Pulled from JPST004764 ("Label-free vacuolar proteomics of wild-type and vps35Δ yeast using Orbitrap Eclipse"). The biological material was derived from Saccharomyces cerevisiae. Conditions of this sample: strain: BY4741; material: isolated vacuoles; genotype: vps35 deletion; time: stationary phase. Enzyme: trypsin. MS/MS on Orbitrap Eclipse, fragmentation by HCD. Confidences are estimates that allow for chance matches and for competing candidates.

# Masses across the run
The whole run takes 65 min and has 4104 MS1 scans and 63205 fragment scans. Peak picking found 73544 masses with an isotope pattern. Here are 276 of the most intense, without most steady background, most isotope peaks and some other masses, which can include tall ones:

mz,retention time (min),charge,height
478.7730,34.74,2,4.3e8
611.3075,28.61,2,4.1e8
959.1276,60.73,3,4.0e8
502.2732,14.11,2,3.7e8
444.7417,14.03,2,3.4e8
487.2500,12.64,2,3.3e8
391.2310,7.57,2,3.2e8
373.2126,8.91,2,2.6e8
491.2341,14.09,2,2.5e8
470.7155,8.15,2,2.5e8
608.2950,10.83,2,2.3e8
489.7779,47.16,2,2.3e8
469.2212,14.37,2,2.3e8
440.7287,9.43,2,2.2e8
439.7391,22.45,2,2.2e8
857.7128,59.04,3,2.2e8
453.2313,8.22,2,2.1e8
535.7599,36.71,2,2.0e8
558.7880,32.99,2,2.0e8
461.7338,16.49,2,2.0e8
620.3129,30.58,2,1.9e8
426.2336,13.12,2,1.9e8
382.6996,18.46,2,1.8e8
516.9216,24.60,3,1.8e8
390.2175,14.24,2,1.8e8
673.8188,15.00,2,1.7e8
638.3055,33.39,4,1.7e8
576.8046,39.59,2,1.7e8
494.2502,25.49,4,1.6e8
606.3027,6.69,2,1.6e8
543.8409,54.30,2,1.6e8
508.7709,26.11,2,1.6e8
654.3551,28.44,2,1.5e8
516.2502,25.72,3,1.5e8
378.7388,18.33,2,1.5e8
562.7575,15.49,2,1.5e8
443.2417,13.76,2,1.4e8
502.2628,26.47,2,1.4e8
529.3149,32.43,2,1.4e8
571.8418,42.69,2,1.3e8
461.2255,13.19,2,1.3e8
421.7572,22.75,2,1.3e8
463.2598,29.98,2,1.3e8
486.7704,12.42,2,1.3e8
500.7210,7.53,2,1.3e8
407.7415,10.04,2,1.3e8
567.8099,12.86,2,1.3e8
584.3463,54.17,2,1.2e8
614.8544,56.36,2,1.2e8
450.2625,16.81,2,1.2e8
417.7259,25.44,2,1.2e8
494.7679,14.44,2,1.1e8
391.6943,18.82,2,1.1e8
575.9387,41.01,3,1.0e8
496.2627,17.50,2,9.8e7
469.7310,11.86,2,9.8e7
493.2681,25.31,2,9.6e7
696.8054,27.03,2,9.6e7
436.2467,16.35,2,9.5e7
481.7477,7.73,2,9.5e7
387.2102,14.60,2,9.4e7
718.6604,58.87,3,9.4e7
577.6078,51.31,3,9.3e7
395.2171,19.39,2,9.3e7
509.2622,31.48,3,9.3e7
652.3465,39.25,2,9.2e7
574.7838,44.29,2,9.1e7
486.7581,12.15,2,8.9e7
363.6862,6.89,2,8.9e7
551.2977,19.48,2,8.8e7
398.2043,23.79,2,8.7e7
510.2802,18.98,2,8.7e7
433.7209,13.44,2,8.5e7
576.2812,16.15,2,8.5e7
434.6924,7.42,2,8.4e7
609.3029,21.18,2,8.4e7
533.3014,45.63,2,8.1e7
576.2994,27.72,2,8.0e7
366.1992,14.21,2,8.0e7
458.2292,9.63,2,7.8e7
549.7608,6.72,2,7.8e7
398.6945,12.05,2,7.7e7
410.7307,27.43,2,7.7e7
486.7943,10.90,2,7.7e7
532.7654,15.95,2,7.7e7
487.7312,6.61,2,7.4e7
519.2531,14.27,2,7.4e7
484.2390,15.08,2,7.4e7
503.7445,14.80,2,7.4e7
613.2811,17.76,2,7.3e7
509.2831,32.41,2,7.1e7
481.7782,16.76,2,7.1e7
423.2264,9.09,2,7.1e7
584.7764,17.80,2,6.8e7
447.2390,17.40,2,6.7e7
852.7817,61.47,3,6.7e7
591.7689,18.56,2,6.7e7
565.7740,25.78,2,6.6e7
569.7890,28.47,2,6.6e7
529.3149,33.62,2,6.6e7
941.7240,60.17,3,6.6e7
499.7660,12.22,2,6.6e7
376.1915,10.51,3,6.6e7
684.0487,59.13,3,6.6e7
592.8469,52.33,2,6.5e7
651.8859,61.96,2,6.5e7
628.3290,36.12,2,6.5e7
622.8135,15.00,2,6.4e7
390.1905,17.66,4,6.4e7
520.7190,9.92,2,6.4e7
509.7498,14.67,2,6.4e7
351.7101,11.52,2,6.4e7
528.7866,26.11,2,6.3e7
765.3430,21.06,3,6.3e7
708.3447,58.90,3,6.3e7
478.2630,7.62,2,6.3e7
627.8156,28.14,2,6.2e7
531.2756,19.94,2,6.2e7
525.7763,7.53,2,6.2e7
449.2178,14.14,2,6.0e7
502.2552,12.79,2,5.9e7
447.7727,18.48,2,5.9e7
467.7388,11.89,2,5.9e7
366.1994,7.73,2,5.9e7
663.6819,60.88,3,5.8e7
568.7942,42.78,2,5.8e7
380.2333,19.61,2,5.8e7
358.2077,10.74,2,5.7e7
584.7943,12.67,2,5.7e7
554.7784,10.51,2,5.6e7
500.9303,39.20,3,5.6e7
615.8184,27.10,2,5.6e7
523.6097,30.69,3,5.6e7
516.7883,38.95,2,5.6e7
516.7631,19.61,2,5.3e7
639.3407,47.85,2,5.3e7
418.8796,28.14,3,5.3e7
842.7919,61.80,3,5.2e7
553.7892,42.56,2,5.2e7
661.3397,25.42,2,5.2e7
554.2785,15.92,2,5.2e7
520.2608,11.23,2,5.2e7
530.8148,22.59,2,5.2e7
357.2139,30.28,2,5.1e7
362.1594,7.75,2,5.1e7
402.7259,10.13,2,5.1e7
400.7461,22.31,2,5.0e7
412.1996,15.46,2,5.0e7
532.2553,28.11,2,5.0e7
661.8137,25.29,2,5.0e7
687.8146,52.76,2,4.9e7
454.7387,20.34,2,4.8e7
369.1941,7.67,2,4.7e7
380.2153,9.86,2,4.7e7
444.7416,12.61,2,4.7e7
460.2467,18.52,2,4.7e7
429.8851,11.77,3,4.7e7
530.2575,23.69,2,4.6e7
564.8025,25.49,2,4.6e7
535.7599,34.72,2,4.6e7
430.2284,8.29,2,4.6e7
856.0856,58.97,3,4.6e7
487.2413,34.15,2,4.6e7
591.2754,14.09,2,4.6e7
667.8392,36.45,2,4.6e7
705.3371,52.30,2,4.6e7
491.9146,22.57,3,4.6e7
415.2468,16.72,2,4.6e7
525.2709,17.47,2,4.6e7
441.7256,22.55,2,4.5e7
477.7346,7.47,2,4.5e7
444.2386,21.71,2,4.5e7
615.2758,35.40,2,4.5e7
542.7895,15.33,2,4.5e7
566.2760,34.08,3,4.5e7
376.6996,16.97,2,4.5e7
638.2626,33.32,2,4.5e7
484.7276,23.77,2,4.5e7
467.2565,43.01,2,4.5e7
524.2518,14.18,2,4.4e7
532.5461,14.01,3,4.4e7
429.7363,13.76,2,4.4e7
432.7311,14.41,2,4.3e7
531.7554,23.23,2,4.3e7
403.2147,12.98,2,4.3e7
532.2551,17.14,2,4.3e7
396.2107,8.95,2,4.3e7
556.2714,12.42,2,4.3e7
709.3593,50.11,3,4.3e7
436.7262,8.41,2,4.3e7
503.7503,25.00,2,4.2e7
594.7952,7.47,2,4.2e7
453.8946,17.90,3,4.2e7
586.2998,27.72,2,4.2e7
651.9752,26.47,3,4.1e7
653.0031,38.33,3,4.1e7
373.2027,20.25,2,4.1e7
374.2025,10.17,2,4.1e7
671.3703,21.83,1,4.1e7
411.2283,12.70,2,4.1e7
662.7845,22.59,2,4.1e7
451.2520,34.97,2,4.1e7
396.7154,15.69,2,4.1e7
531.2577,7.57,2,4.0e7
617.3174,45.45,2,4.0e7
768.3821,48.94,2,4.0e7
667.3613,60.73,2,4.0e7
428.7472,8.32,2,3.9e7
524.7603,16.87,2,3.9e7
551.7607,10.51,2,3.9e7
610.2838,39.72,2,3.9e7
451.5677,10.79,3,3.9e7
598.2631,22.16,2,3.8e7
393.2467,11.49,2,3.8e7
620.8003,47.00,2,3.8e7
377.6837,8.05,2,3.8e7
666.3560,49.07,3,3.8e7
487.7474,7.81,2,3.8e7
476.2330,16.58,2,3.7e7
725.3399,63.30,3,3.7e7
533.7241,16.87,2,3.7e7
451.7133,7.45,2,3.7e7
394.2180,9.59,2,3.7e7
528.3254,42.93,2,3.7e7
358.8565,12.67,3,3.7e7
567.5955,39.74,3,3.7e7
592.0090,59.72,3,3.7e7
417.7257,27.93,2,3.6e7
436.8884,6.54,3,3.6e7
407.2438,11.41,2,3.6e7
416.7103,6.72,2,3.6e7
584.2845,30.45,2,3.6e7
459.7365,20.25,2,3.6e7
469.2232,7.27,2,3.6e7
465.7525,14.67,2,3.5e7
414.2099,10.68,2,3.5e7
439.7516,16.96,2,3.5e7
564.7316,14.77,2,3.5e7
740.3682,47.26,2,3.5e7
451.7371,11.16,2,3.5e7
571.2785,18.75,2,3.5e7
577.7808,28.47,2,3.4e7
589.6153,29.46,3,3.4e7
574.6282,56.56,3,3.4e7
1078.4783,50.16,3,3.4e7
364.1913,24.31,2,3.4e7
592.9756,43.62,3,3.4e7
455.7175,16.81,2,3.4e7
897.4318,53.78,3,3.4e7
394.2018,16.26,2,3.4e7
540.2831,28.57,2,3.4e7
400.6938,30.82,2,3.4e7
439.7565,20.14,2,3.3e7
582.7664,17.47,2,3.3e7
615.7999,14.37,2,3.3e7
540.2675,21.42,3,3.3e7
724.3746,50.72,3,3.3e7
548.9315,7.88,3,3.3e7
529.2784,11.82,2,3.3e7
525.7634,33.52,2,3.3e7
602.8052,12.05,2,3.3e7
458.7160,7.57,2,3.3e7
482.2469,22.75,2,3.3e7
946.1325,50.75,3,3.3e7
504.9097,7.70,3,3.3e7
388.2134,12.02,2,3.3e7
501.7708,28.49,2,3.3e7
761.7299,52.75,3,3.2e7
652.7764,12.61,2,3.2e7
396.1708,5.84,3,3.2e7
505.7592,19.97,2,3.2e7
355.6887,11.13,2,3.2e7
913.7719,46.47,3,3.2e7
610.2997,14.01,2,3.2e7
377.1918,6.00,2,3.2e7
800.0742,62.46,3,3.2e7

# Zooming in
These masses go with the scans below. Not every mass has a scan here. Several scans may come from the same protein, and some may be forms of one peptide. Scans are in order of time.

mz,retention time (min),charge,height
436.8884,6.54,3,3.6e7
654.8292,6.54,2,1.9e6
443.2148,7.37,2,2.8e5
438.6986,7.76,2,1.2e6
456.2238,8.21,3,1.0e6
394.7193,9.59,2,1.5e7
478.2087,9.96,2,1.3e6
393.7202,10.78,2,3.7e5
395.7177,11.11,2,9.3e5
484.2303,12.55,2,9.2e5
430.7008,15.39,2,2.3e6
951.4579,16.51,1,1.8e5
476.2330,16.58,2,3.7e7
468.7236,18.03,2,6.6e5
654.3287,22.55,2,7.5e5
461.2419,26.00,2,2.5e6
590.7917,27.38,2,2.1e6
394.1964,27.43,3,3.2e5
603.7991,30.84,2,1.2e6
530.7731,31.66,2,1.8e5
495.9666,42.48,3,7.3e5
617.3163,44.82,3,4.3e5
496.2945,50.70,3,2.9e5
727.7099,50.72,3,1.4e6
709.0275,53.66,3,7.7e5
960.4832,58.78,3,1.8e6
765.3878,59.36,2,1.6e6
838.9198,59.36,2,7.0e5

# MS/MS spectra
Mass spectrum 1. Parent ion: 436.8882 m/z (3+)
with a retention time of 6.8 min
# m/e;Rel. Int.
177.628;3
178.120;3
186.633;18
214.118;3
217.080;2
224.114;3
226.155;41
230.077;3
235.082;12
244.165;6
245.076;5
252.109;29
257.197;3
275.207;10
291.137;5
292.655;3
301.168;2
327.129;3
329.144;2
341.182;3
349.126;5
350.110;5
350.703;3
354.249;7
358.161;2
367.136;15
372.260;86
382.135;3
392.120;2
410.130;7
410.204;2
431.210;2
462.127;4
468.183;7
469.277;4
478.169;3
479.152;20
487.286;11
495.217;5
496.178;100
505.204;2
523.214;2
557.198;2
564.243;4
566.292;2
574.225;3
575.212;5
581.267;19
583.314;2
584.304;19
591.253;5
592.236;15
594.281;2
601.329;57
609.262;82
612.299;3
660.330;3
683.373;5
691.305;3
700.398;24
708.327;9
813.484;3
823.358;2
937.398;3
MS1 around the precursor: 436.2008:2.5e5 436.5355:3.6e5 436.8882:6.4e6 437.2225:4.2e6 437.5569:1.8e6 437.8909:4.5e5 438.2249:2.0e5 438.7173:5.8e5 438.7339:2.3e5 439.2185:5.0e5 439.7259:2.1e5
Matched peaks: 275.207 [y2]; 372.260 [y3]; 186.633 [y3 2+]; 487.286 [y4]; 601.329 [y5]; 301.168 [y5 2+]; 700.398 [y6]; 350.703 [y6 2+]; 813.484 [y7]; 252.109 [b2]; 367.136 [b3]; 496.178 [b4]; 609.262 [b5]; 708.327 [b6]; 937.398 [b8]; 257.197 [y2-H2O]; 354.249 [y3-H2O]; 178.120 [y3-NH3 2+]; 469.277 [y4-H2O]; 583.314 [y5-H2O]; 584.304 [y5-NH3]; 292.655 [y5-NH3 2+]; 683.373 [y6-NH3]; 235.082 [b2-NH3]; 349.126 [b3-H2O]; 350.110 [b3-NH3]; 478.169 [b4-H2O]; 479.152 [b4-NH3]; 591.253 [b5-H2O]; 592.236 [b5-NH3]; 691.305 [b6-NH3]; 224.114 [a2]; 468.183 [a4]; 581.267 [a5]; 431.210 [parent-NH3 3+]; 214.118 [internal VN]; 217.080 [internal DE-CO]; 226.155 [internal PK]; 230.077 [internal ND]; 245.076 [internal DE]; 327.129 [internal NDP]; 329.144 [internal VND]; 341.182 [internal DPK]; 358.161 [internal DEI]; 382.135 [internal HDE]; 495.217 [internal HDEI]
Best candidate: NHDEIVNDPKK
Match confidence: high

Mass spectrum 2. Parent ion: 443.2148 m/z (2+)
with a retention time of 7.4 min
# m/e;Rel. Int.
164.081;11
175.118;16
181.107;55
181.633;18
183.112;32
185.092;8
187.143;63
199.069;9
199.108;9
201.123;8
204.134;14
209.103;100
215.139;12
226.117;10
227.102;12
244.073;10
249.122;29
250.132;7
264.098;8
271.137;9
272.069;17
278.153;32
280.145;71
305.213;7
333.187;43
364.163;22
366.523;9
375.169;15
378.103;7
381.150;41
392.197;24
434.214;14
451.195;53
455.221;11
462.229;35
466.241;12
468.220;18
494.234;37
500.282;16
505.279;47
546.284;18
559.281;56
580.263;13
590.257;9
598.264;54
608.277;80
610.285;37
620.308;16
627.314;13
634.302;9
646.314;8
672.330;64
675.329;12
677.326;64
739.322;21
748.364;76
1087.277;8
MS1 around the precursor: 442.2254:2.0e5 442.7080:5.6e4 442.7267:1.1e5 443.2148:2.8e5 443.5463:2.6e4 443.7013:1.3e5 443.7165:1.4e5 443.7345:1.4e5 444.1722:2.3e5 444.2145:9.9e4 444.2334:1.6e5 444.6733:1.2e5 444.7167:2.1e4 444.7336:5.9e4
Matched peaks: 278.153 [y2]; 392.197 [y3]; 505.279 [y4]; 620.308 [y5]; 677.326 [y6]; 748.364 [y7]; 209.103 [b2]; 381.150 [b4]; 494.234 [b5]; 608.277 [b6]; 739.322 [b7]; 375.169 [y3-NH3]; 181.107 [a2]; 466.241 [a5]; 434.214 [parent-H2O 2+]
Best candidate: HAGN(+0.98)LNMK
Match confidence: high

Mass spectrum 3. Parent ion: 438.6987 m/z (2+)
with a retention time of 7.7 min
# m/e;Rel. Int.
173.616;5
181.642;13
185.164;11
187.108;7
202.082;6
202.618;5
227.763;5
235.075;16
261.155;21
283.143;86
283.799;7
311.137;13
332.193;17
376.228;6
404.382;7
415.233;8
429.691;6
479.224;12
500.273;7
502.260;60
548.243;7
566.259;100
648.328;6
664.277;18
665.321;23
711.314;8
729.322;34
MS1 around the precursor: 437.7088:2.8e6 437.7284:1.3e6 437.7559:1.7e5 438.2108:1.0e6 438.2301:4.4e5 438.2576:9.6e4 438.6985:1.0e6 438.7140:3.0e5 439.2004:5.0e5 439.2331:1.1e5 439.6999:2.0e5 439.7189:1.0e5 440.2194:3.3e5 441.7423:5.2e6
Matched peaks: 261.155 [y2]; 332.193 [y3]; 479.224 [y4]; 566.259 [y5]; 729.322 [y6]; 311.137 [b2]; 502.260 [y5-CH4SO]; 548.243 [y5-H2O]; 665.321 [y6-CH4SO]; 711.314 [y6-H2O]; 283.143 [a2]; 429.691 [parent-H2O 2+]; 235.075 [internal SM(+15.99)]
Best candidate: FYSM(+15.99)ANK
Match confidence: high

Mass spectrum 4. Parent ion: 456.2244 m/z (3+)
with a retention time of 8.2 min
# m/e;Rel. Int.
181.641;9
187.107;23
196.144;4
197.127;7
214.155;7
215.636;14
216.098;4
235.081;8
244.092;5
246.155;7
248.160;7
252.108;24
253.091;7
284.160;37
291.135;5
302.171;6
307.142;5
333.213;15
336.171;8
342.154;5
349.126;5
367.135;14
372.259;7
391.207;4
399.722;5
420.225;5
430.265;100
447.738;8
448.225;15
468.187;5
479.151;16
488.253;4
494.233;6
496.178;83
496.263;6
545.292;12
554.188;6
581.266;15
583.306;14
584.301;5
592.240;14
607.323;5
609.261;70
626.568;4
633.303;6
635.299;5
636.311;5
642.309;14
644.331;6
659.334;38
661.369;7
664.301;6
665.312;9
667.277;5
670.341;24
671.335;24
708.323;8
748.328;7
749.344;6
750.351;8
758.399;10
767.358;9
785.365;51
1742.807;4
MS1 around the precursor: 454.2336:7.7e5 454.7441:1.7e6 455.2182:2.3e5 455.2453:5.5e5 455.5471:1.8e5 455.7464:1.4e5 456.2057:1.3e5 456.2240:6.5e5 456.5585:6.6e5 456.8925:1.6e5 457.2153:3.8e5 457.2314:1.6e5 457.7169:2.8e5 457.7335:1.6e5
Matched peaks: 333.213 [y2]; 430.265 [y3]; 215.636 [y3 2+]; 545.292 [y4]; 659.334 [y5]; 758.399 [y6]; 252.108 [b2]; 367.135 [b3]; 496.178 [b4]; 609.261 [b5]; 708.323 [b6]; 642.309 [y5-NH3]; 235.081 [b2-NH3]; 349.126 [b3-H2O]; 479.151 [b4-NH3]; 592.240 [b5-NH3]; 581.266 [a5]; 253.091 [internal HD]; 284.160 [internal PK(+58.01)]
Best candidate: NHDEIVNDPK(+58.01)K
Match confidence: low
Runners-up: NHDEIVNDPKK(+58.01) - very low

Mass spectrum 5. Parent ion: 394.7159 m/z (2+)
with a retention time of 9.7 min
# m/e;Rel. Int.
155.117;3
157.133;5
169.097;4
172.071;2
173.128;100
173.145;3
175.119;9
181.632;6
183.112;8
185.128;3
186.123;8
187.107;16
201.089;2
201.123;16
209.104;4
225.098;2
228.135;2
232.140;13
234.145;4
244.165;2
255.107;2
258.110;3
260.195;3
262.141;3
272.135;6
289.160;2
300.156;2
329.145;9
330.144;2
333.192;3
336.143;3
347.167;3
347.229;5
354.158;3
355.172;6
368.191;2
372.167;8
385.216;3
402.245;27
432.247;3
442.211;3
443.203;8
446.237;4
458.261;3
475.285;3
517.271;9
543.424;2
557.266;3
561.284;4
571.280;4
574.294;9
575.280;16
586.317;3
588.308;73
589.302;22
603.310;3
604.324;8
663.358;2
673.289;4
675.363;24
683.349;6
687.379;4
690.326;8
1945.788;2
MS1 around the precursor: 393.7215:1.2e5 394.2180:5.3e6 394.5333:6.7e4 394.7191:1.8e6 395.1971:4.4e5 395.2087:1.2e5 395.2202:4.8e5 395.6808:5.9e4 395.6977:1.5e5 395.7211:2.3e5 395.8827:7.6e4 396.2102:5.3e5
Matched peaks: 175.119 [y1]; 289.160 [y2]; 402.245 [y3]; 517.271 [y4]; 588.308 [y5]; 687.379 [y6]; 201.123 [b2]; 272.135 [y2-NH3]; 385.216 [y3-NH3]; 571.280 [y5-NH3]; 183.112 [b2-H2O]; 173.128 [a2]; 244.165 [a3]; 228.135 [internal IN]; 300.156 [internal ADI]
Best candidate: TVADINR
Match confidence: high

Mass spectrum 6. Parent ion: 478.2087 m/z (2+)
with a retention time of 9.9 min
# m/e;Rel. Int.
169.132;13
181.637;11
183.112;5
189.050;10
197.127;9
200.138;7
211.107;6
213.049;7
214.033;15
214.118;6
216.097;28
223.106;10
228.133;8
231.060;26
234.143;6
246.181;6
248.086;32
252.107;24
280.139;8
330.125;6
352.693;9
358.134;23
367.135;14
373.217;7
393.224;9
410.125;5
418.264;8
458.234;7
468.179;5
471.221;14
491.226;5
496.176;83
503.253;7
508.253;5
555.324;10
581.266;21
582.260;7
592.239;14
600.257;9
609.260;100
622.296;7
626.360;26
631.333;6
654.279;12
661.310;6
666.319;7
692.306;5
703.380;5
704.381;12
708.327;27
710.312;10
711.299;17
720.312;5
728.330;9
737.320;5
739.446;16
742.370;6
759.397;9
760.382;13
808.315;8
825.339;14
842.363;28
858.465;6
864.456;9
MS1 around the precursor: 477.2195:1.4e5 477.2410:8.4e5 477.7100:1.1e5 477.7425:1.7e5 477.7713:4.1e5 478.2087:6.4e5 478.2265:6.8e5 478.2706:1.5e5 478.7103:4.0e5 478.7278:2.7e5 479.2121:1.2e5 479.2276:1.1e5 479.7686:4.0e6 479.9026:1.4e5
Relative to scan 1, the neutral mass is about 353.24 Da lighter. Recurring here: that scan's b2, b3, b4, b5 and b6. Shifted by that mass: that scan's y5 to 248.086 (y2 here).
Matched peaks: 248.086 [y2]; 252.107 [b2]; 367.135 [b3]; 496.176 [b4]; 609.260 [b5]; 708.327 [b6]; 231.060 [y2-NH3]; 330.125 [y3-NH3]; 592.239 [b5-NH3]; 468.179 [a4]; 581.266 [a5]
Best candidate: NHDEIVND
Match confidence: fairly high

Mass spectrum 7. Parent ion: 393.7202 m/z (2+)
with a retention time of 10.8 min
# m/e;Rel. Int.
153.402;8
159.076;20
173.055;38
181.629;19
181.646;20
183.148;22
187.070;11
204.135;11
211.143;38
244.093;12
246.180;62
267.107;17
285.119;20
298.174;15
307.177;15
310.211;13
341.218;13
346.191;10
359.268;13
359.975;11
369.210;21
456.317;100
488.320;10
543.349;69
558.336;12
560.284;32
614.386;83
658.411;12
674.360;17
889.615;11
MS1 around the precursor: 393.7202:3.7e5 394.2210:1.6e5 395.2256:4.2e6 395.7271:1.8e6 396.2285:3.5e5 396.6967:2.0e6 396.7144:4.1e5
Matched peaks: 246.180 [y2]; 359.268 [y3]; 456.317 [y4]; 543.349 [y5]; 614.386 [y6]; 173.055 [b2]; 244.093 [b3]; 159.076 [internal AS]; 183.148 [internal PI-CO]; 187.070 [internal DA]; 211.143 [internal PI]; 298.174 [internal SPI]; 310.211 [internal PIV]; 369.210 [internal ASPI]
Best candidate: GDASPIVK
Match confidence: high

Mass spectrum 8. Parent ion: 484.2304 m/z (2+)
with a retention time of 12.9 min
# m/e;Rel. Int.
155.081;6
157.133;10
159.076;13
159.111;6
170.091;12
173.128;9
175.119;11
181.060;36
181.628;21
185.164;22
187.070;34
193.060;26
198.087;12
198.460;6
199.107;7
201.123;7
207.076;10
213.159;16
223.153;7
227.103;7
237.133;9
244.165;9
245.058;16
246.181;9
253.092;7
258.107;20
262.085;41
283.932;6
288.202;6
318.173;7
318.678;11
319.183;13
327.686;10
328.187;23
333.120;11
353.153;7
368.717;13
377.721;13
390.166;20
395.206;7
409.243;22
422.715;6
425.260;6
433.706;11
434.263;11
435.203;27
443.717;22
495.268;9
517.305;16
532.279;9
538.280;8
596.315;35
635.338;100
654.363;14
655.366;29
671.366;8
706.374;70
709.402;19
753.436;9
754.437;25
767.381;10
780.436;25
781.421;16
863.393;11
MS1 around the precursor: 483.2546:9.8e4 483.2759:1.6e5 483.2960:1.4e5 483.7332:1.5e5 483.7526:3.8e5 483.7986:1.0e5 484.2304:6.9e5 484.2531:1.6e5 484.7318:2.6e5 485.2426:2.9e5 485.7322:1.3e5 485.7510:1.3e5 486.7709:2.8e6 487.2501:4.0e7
Matched peaks: 246.181 [y2]; 409.243 [y3]; 538.280 [y4]; 635.338 [y5]; 318.173 [y5 2+]; 706.374 [y6]; 262.085 [b2]; 333.120 [b3]; 198.087 [b2-CH4SO]; 245.058 [b2-NH3]; 390.166 [internal PEY]
Best candidate: NM(+15.99)APEYVK
Match confidence: high

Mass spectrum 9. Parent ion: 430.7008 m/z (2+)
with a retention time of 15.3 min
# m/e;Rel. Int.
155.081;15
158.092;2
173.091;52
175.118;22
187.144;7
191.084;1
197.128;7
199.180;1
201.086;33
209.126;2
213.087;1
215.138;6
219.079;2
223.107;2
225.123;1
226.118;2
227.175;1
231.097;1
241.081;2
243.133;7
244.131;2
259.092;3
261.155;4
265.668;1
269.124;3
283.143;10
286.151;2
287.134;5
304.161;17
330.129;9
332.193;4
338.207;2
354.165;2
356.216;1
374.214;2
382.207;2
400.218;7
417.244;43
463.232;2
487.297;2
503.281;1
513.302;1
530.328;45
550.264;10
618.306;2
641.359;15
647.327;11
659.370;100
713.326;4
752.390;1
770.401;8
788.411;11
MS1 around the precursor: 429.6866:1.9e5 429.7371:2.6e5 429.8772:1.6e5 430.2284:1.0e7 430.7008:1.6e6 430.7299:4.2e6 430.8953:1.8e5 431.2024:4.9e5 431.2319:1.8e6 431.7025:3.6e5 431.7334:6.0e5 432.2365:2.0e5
Compared with scan 3, this peptide measures about 16.00 Da lighter. Shared peaks include scan 3's y2 and y3. Shifted by that mass: scan 3's y4 to 463.232, y5 to 550.264, y6 to 713.326.
Matched peaks: 261.155 [y2]; 332.193 [y3]; 463.232 [y4]; 550.264 [y5]; 713.326 [y6]; 244.131 [y2-NH3]; 283.143 [a2]
Best candidate: FYSMANK
Match confidence: fairly high

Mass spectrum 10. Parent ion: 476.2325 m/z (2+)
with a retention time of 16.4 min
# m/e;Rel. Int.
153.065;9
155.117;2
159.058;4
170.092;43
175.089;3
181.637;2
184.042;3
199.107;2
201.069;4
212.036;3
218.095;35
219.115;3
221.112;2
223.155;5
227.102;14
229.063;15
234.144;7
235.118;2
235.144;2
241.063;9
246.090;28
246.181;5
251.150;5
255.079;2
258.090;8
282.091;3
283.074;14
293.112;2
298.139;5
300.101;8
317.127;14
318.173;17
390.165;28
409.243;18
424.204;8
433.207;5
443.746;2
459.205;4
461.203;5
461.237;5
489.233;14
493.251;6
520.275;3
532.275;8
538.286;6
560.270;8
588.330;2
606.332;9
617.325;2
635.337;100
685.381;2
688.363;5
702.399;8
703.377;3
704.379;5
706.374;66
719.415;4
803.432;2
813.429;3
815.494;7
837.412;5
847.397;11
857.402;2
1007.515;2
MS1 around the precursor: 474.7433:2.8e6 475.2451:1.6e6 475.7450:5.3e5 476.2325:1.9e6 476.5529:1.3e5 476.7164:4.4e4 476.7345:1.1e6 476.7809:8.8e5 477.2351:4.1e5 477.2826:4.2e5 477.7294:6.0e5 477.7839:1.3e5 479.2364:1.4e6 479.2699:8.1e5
Compared with scan 8, this peptide measures about 16.00 Da lighter. Recurring here: scan 8's y2, y3, y4, y5, y5 2+ and y6. Shifted by that mass: that scan's b2 to 246.090, b3 to 317.127.
Matched peaks: 246.181 [y2]; 409.243 [y3]; 538.286 [y4]; 635.337 [y5]; 318.173 [y5 2+]; 706.374 [y6]; 837.412 [y7]; 246.090 [b2]; 317.127 [b3]; 520.275 [y4-H2O]; 617.325 [y5-H2O]; 688.363 [y6-H2O]; 229.063 [b2-NH3]; 300.101 [b3-NH3]; 218.095 [a2]; 199.107 [internal PE-CO]; 227.102 [internal PE]; 293.112 [internal EY]; 298.139 [internal APE]; 390.165 [internal PEY]; 461.203 [internal APEY]; 489.233 [internal PEYV]
Best candidate: NMAPEYVK
Match confidence: high
Another precursor seems to contribute: HLQNLLSK (2+, m/z 476.78): 234.144 [y2]; 251.150 [b2]; 493.251 [b4]; 606.332 [b5]; 719.415 [b6]; 815.494 [y7]

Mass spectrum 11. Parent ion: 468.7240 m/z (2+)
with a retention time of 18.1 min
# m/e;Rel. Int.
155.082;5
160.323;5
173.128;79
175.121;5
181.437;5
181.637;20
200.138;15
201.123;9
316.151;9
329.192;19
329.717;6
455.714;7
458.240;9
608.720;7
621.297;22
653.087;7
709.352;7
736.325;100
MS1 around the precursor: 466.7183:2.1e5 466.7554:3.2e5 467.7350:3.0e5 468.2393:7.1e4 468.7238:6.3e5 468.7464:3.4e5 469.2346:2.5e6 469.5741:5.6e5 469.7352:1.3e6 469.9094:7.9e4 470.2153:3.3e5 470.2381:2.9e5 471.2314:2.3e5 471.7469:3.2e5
Matched peaks: 175.121 [y1]; 329.192 [y3]; 458.240 [y4]; 621.297 [y5]; 736.325 [y6]; 201.123 [b2]; 316.151 [b3]; 173.128 [a2]; 155.082 [internal GP]
Best candidate: SIDYEGPR
Match confidence: high

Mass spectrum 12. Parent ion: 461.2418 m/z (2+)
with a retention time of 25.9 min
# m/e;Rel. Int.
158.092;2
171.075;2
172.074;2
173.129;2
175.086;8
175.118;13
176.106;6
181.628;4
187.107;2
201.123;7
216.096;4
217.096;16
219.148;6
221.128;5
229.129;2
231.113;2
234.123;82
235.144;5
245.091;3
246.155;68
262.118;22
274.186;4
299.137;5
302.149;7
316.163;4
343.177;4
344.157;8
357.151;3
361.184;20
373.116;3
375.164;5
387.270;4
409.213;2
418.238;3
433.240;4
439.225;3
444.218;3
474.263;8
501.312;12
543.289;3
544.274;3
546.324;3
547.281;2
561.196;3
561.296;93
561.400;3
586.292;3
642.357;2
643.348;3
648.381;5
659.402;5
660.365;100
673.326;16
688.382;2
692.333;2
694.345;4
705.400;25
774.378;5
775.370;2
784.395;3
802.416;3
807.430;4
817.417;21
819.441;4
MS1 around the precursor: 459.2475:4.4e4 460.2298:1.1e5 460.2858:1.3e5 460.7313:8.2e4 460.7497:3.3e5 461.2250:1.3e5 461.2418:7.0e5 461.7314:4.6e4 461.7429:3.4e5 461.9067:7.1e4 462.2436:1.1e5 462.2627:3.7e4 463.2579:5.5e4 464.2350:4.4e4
Matched peaks: 175.118 [y1]; 246.155 [y2]; 474.263 [y4]; 660.365 [y6]; 807.430 [y7]; 262.118 [b2]; 361.184 [b3]; 561.296 [b5]; 158.092 [y1-NH3]; 229.129 [y2-NH3]; 642.357 [y6-H2O]; 245.091 [b2-NH3]; 343.177 [b3-H2O]; 344.157 [b3-NH3]; 543.289 [b5-H2O]; 544.274 [b5-NH3]; 234.123 [a2]; 173.129 [internal SI-CO]; 187.107 [internal VS]; 201.123 [internal SI]
Best candidate: NFVSIDAR
Match confidence: high

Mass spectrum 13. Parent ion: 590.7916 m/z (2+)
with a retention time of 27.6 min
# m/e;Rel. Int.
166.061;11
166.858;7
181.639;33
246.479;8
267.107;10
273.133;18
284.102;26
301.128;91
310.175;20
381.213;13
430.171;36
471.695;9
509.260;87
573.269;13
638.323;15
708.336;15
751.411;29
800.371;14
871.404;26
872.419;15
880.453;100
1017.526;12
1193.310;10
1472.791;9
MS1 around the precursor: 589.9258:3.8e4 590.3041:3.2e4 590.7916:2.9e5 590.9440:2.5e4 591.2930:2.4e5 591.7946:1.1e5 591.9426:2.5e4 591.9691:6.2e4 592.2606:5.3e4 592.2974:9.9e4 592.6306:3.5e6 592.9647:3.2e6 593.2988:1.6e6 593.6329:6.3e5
Matched peaks: 310.175 [y2]; 381.213 [y3]; 638.323 [y5]; 751.411 [y6]; 880.453 [y7]; 509.260 [y8 2+]; 301.128 [b2]; 430.171 [b3]; 800.371 [b6]; 871.404 [b7]; 273.133 [a2]; 267.107 [internal HE]
Best candidate: YHEIWAAYK
Match confidence: high

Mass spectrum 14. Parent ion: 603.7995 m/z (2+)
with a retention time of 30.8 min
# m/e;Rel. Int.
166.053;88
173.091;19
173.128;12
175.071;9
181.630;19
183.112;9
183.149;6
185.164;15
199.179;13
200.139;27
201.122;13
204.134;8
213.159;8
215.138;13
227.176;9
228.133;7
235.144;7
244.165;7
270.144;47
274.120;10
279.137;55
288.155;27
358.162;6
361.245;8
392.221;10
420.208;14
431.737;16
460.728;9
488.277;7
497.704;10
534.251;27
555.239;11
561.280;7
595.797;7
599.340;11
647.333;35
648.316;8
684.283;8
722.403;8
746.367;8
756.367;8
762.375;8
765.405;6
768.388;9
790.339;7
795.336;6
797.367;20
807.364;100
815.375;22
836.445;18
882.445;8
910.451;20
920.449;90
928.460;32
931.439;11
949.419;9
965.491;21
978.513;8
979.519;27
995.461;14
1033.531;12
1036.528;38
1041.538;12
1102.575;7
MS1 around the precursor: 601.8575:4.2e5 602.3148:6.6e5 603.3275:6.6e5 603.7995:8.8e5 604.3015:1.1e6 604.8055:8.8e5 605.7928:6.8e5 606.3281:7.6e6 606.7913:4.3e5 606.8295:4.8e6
Matched peaks: 166.053 [y1]; 279.137 [y2]; 392.221 [y3]; 815.375 [b7]; 928.460 [b8]; 1041.538 [b9]; 215.138 [y2-CH4SO]; 555.239 [b5-H2O]; 684.283 [b6-H2O]; 797.367 [b7-H2O]; 910.451 [b8-H2O]; 173.091 [a2]; 358.162 [internal DEI]
Best candidate: EAEKDEILLM(+15.99)
Match confidence: low

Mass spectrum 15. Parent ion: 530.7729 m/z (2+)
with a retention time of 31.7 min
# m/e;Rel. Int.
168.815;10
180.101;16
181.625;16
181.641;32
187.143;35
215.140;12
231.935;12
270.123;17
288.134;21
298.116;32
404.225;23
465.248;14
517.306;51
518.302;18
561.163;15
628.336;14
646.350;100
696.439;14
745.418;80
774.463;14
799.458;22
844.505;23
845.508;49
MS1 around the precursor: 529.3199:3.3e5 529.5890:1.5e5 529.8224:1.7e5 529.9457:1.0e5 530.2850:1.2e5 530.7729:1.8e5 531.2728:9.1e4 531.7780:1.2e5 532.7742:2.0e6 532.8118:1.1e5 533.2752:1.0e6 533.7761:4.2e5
Matched peaks: 404.225 [y3]; 517.306 [y4]; 646.350 [y5]; 745.418 [y6]; 628.336 [y5-H2O]; 298.116 [b2-H2O]; 288.134 [a2]
Best candidate: EWVELQTR
Match confidence: high

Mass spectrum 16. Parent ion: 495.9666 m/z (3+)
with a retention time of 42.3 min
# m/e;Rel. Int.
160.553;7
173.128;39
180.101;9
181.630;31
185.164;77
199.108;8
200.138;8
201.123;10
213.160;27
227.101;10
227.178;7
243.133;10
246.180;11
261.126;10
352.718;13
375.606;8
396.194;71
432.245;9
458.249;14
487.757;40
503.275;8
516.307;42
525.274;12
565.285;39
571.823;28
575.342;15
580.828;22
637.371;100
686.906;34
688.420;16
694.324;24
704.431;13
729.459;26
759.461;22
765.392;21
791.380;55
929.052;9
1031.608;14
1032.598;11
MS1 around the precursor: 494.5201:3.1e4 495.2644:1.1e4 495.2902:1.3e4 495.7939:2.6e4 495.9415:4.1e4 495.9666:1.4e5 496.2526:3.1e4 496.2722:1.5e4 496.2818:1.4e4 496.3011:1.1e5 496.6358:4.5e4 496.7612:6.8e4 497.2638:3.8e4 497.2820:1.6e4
Matched peaks: 246.180 [y2]; 575.342 [y5]; 688.420 [y6]; 759.461 [y7]; 1031.608 [y9]; 516.307 [y9 2+]; 580.828 [y10 2+]; 637.371 [y11 2+]; 686.906 [y12 2+]; 213.160 [b2]; 571.823 [y10-H2O 2+]; 185.164 [a2]; 173.128 [internal SL-CO]; 201.123 [internal SL]; 243.133 [internal LE]
Best candidate: IVLESK(+57.02)AIESLVK
Match confidence: medium

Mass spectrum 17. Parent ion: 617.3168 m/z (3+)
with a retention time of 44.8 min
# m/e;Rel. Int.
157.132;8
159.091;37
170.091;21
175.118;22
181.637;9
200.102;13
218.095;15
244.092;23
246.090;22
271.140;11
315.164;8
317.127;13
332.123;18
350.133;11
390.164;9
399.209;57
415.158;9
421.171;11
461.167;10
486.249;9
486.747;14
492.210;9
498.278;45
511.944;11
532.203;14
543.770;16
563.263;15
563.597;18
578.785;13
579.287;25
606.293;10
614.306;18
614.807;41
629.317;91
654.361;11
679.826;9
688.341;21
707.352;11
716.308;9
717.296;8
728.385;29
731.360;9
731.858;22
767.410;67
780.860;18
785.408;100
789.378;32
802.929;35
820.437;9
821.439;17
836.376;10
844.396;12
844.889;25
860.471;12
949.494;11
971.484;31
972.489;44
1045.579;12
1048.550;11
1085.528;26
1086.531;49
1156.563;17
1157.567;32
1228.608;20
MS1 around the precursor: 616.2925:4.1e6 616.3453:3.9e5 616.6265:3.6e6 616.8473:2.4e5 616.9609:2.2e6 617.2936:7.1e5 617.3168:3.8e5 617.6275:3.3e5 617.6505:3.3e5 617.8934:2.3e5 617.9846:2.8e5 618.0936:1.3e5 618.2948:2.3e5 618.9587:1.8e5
Matched peaks: 860.471 [y8]; 1045.579 [y9]; 654.361 [y11 2+]; 767.410 [y13 2+]; 511.944 [y13 3+]; 802.929 [y14 2+]; 246.090 [b2]; 317.127 [b3]; 218.095 [a2]
Best candidate: NMAPEYVK(+57.02)AAETLVEK
Match confidence: very low

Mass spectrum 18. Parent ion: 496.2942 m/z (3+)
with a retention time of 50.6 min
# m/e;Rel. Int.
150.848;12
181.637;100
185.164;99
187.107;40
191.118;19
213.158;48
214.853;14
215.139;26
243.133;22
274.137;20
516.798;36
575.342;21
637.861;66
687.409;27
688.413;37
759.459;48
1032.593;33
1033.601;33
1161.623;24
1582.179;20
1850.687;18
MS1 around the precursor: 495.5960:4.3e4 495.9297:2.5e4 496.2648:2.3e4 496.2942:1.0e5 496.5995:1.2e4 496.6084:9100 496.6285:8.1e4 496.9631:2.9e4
Matched peaks: 575.342 [y5]; 688.413 [y6]; 759.459 [y7]; 1032.593 [y9]; 516.798 [y9 2+]; 1161.623 [y10]; 637.861 [y11 2+]; 687.409 [y12 2+]; 213.158 [b2]; 215.139 [y4-NH3 2+]; 185.164 [a2]; 243.133 [internal LE]; 274.137 [internal SK(+58.01)]; 1033.601 [y9 iso1]
Best candidate: IVLESK(+58.01)AIESLVK
Match confidence: medium

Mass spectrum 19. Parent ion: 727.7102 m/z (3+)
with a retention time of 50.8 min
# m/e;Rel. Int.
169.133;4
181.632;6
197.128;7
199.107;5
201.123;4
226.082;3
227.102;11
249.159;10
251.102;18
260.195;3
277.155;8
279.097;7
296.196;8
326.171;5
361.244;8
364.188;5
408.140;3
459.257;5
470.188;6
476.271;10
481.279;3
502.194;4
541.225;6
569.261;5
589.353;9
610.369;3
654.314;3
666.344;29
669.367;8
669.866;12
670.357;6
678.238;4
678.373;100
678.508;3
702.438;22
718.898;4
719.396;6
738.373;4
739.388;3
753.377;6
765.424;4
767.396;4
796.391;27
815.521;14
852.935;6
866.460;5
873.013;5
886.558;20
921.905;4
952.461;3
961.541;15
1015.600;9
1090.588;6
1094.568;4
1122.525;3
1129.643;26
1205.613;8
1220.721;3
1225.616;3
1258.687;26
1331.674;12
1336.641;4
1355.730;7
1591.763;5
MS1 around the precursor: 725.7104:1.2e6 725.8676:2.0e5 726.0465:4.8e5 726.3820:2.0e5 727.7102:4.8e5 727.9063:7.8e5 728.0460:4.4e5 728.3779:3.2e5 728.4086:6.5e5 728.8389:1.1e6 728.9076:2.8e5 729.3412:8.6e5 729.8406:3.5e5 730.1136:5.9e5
Matched peaks: 666.344 [y5]; 765.424 [y6]; 961.541 [y8]; 481.279 [y8 2+]; 1090.588 [y9]; 1205.613 [y10]; 1336.641 [y11]; 1591.763 [y14]; 796.391 [y14 2+]; 852.935 [y15 2+]; 201.123 [b2]; 296.196 [b3-H2O]; 459.257 [b4-H2O]; 326.171 [internal EPV]; 364.188 [internal SIY]; 502.194 [internal PSAMD]
Best candidate: LSIYLPSAMDEPVVYNGK(+57.02)K
Match confidence: medium
Runners-up: LSIYLPSAMDEPVVYNGKK(+57.02) - very low

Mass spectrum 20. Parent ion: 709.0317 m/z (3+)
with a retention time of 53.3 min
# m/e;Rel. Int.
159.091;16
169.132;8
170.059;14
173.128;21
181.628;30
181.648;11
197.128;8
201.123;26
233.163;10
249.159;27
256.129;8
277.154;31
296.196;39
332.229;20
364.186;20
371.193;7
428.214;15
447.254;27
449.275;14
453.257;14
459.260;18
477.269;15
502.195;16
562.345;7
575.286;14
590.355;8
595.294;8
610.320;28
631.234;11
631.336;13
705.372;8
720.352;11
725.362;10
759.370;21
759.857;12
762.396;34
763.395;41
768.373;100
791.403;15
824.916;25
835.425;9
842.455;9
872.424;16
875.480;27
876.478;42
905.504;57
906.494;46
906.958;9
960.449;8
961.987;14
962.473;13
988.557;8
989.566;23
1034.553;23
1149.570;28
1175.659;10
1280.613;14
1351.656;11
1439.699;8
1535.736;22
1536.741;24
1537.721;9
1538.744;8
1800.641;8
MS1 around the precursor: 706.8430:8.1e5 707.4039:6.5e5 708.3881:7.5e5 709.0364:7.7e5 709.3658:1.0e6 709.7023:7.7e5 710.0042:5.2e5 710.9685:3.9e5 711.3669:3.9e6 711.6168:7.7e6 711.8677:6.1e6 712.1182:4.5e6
Matched peaks: 332.229 [y3]; 447.254 [y4]; 610.320 [y5]; 905.504 [y8]; 453.257 [y8 2+]; 1034.553 [y9]; 1149.570 [y10]; 575.286 [y10 2+]; 1280.613 [y11]; 1351.656 [y12]; 1535.736 [y14]; 768.373 [y14 2+]; 824.916 [y15 2+]; 201.123 [b2]; 477.269 [b4]; 590.355 [b5]; 759.370 [y14-H2O 2+]; 759.857 [y14-NH3 2+]; 296.196 [b3-H2O]; 459.260 [b4-H2O]; 173.128 [a2]; 449.275 [a4]; 169.132 [internal PV-CO]; 197.128 [internal PV]; 249.159 [internal IY-CO]; 256.129 [internal PSA]; 277.154 [internal IY]; 364.186 [internal SIY]; 502.195 [internal PSAMD]; 631.234 [internal PSAMDE]; 1536.741 [y14 iso1]
Best candidate: LSIYLPSAMDEPVVYN(+0.98)GKK
Match confidence: high

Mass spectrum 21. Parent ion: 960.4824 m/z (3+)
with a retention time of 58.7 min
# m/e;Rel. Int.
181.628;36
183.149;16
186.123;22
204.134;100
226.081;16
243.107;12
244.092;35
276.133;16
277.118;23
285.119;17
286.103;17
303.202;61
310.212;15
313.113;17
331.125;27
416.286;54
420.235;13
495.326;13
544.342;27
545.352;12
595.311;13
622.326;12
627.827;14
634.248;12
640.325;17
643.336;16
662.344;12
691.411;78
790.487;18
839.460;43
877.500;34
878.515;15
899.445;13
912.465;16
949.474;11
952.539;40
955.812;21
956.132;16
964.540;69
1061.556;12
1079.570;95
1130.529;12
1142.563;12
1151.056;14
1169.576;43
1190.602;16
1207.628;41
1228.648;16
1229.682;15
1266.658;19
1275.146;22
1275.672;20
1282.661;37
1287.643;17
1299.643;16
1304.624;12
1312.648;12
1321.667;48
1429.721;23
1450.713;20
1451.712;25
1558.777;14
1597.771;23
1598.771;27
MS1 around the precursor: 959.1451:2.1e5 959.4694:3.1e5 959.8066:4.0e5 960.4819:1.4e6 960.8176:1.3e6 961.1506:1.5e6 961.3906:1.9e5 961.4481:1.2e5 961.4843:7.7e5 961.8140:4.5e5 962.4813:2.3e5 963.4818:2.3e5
Matched peaks: 204.134 [y2]; 303.202 [y3]; 416.286 [y4]; 544.342 [y5]; 691.411 [y6]; 790.487 [y7]; 877.500 [y8]; 964.540 [y9]; 1079.570 [y10]; 1207.628 [y11]; 1321.667 [y12]; 1450.713 [y13]; 1597.771 [y14]; 1275.146 [y22 2+]; 244.092 [b3]; 331.125 [b4]; 640.325 [b7]; 912.465 [b9]; 1169.576 [b11]; 1282.661 [b12]; 1429.721 [b13]; 1558.777 [b14]; 186.123 [y2-H2O]; 1061.556 [y10-H2O]; 1190.602 [y11-NH3]; 595.311 [y11-H2O 2+]; 1304.624 [y12-NH3]; 1266.658 [y22-NH3 2+]; 226.081 [b3-H2O]; 313.113 [b4-H2O]; 622.326 [b7-H2O]; 243.107 [internal NQ]; 276.133 [internal FQ]; 277.118 [internal FE]; 310.212 [internal PIV]; 495.326 [internal PIVK(+57.02)]; 1451.712 [y13 iso1]; 1598.771 [y14 iso1]
Best candidate: GDASPIVK(+57.02)SQEIFENQDSSVFQLVGK
Match confidence: medium

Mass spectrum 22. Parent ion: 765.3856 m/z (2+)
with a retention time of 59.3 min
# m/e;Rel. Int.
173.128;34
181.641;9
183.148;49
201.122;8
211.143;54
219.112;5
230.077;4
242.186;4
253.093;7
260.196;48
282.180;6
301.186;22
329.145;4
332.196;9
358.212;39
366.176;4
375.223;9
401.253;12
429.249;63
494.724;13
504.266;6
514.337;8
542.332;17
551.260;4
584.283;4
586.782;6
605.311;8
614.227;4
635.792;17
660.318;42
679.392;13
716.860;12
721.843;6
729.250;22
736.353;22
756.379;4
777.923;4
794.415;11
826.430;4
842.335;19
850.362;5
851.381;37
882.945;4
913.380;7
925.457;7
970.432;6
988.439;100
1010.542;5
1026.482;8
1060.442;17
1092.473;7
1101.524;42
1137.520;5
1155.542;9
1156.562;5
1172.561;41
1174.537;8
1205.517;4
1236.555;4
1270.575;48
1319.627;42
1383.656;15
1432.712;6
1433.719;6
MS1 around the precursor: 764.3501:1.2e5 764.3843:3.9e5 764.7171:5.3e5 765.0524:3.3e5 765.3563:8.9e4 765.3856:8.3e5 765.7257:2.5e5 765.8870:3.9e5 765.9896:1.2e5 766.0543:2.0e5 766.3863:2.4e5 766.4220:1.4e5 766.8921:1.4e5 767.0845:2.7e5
Matched peaks: 260.196 [y2]; 375.223 [y3]; 504.266 [y4]; 605.311 [y5]; 736.353 [y6]; 851.381 [y7]; 988.439 [y8]; 494.724 [y8 2+]; 1101.524 [y9]; 551.260 [y9 2+]; 1172.561 [y10]; 586.782 [y10 2+]; 1319.627 [y11]; 660.318 [y11 2+]; 1432.712 [y12]; 716.860 [y12 2+]; 211.143 [b2]; 358.212 [b3]; 429.249 [b4]; 542.332 [b5]; 679.392 [b6]; 794.415 [b7]; 925.457 [b8]; 1155.542 [b10]; 1270.575 [b11]; 635.792 [b11 2+]; 1383.656 [b12]; 242.186 [y2-H2O]; 970.432 [y8-H2O]; 183.148 [a2]; 401.253 [a4]; 514.337 [a5]; 756.379 [parent-H2O 2+]; 219.112 [internal FA]; 253.093 [internal HD]; 332.196 [internal LFA]; 366.176 [internal IHD]; 1433.719 [y12 iso1]
Best candidate: PLFAIHDMTEDLK
Match confidence: high

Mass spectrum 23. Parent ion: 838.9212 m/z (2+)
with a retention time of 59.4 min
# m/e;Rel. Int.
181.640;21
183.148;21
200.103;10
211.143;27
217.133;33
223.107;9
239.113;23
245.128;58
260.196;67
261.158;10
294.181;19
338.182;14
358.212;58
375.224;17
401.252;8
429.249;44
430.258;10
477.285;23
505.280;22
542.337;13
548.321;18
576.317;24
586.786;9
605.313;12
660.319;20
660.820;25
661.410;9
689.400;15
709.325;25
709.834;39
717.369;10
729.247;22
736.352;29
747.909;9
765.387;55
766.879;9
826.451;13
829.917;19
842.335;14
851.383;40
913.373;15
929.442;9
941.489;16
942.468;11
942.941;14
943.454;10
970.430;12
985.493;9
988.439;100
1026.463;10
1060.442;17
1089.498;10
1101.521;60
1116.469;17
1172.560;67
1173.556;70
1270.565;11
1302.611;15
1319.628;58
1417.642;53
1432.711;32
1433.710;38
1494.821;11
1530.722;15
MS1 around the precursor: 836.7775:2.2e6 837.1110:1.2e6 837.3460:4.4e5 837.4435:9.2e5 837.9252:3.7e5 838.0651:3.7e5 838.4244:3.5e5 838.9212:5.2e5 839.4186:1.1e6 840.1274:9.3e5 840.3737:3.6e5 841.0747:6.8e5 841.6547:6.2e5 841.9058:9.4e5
Against scan 22, the neutral mass is about 147.07 Da heavier. The two peak together, so the shorter may have broken off the longer in the ion source. Recurring here: that scan's y7, y8, y9, y10, y10 2+, y11, y11 2+ and y12. Moved by the same mass: scan 22's b2 to 358.212 (b3 here), b3 to 505.280 (b4 here), b4 to 576.317 (b5 here), b5 to 689.400 (b6 here), b6 to 826.451 (b7 here).
Matched peaks: 260.196 [y2]; 375.224 [y3]; 605.313 [y5]; 736.352 [y6]; 851.383 [y7]; 988.439 [y8]; 1101.521 [y9]; 1172.560 [y10]; 586.786 [y10 2+]; 1319.628 [y11]; 660.319 [y11 2+]; 1432.711 [y12]; 765.387 [y13 2+]; 245.128 [b2]; 358.212 [b3]; 505.280 [b4]; 576.317 [b5]; 689.400 [b6]; 826.451 [b7]; 941.489 [b8]; 1302.611 [b11]; 1417.642 [b12]; 709.325 [b12 2+]; 1530.722 [b13]; 970.430 [y8-H2O]; 217.133 [a2]; 477.285 [a4]; 548.321 [a5]; 661.410 [a6]; 829.917 [parent-H2O 2+]; 183.148 [internal PL-CO]; 211.143 [internal PL]; 261.158 [internal LF]; 429.249 [internal PLFA]; 660.820 [y11 2+ iso1]; 1173.556 [y10 iso1]; 1433.710 [y12 iso1]
Best candidate: FPLFAIHDMTEDLK
Match confidence: high

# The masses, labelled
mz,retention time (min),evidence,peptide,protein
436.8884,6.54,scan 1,NHDEIVNDPKK,PDI1
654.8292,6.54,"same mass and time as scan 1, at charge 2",NHDEIVNDPKK,PDI1
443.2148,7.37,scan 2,HAGN(+0.98)LNMK,PDI1
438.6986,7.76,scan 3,FYSM(+15.99)ANK,PDI1
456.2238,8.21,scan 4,NHDEIVNDPK(+58.01)K (only a guess),"PDI1, if the peptide is right"
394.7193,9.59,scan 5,TVADINR,RAD50
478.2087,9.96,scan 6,NHDEIVND,PDI1
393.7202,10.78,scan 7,GDASPIVK,PDI1
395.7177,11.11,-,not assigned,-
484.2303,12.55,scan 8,NM(+15.99)APEYVK,PDI1
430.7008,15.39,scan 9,FYSMANK,PDI1
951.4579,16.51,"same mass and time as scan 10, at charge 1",NMAPEYVK,PDI1
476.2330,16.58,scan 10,NMAPEYVK,PDI1
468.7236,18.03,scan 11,SIDYEGPR,PDI1
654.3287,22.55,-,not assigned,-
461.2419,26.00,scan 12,NFVSIDAR,PDI1
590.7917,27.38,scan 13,YHEIWAAYK,RNR4
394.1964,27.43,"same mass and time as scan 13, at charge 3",YHEIWAAYK,RNR4
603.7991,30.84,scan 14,EAEKDEILLM(+15.99) (uncertain),"RNR4, if the peptide is right"
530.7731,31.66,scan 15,EWVELQTR,RAD50
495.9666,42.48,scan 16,IVLESK(+57.02)AIESLVK (uncertain),"PDI1, if the peptide is right"
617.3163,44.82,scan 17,NMAPEYVK(+57.02)AAETLVEK (only a guess),"PDI1, if the peptide is right"
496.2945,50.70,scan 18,IVLESK(+58.01)AIESLVK (uncertain),"PDI1, if the peptide is right"
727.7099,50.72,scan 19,LSIYLPSAMDEPVVYNGK(+57.02)K (uncertain),"PDI1, if the peptide is right"
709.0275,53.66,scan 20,LSIYLPSAMDEPVVYN(+0.98)GKK,PDI1
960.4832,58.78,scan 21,GDASPIVK(+57.02)SQEIFENQDSSVFQLVGK (uncertain),"PDI1, if the peptide is right"
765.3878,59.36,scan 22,PLFAIHDMTEDLK,PDI1
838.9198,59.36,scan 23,FPLFAIHDMTEDLK,PDI1

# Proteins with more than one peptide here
- Scans 1, 2, 3, 6, 7, 8, 9, 10, 11, 12, 20, 22 and 23: 11 peptides of Protein disulfide-isomerase (PDI1, P17967). These scans cover residues 66-73, 119-126, 177-183, 202-220, 289-296, 301-308, 311-324, 359-366 and 385-395 of its 522 residues. Scans 4, 16, 17, 18, 19 and 21 may belong here too.
- Scans 5 and 15: 2 peptides of DNA repair protein RAD50 (RAD50, P12753). These scans cover residues 951-957 and 1113-1120 of its 1312 residues.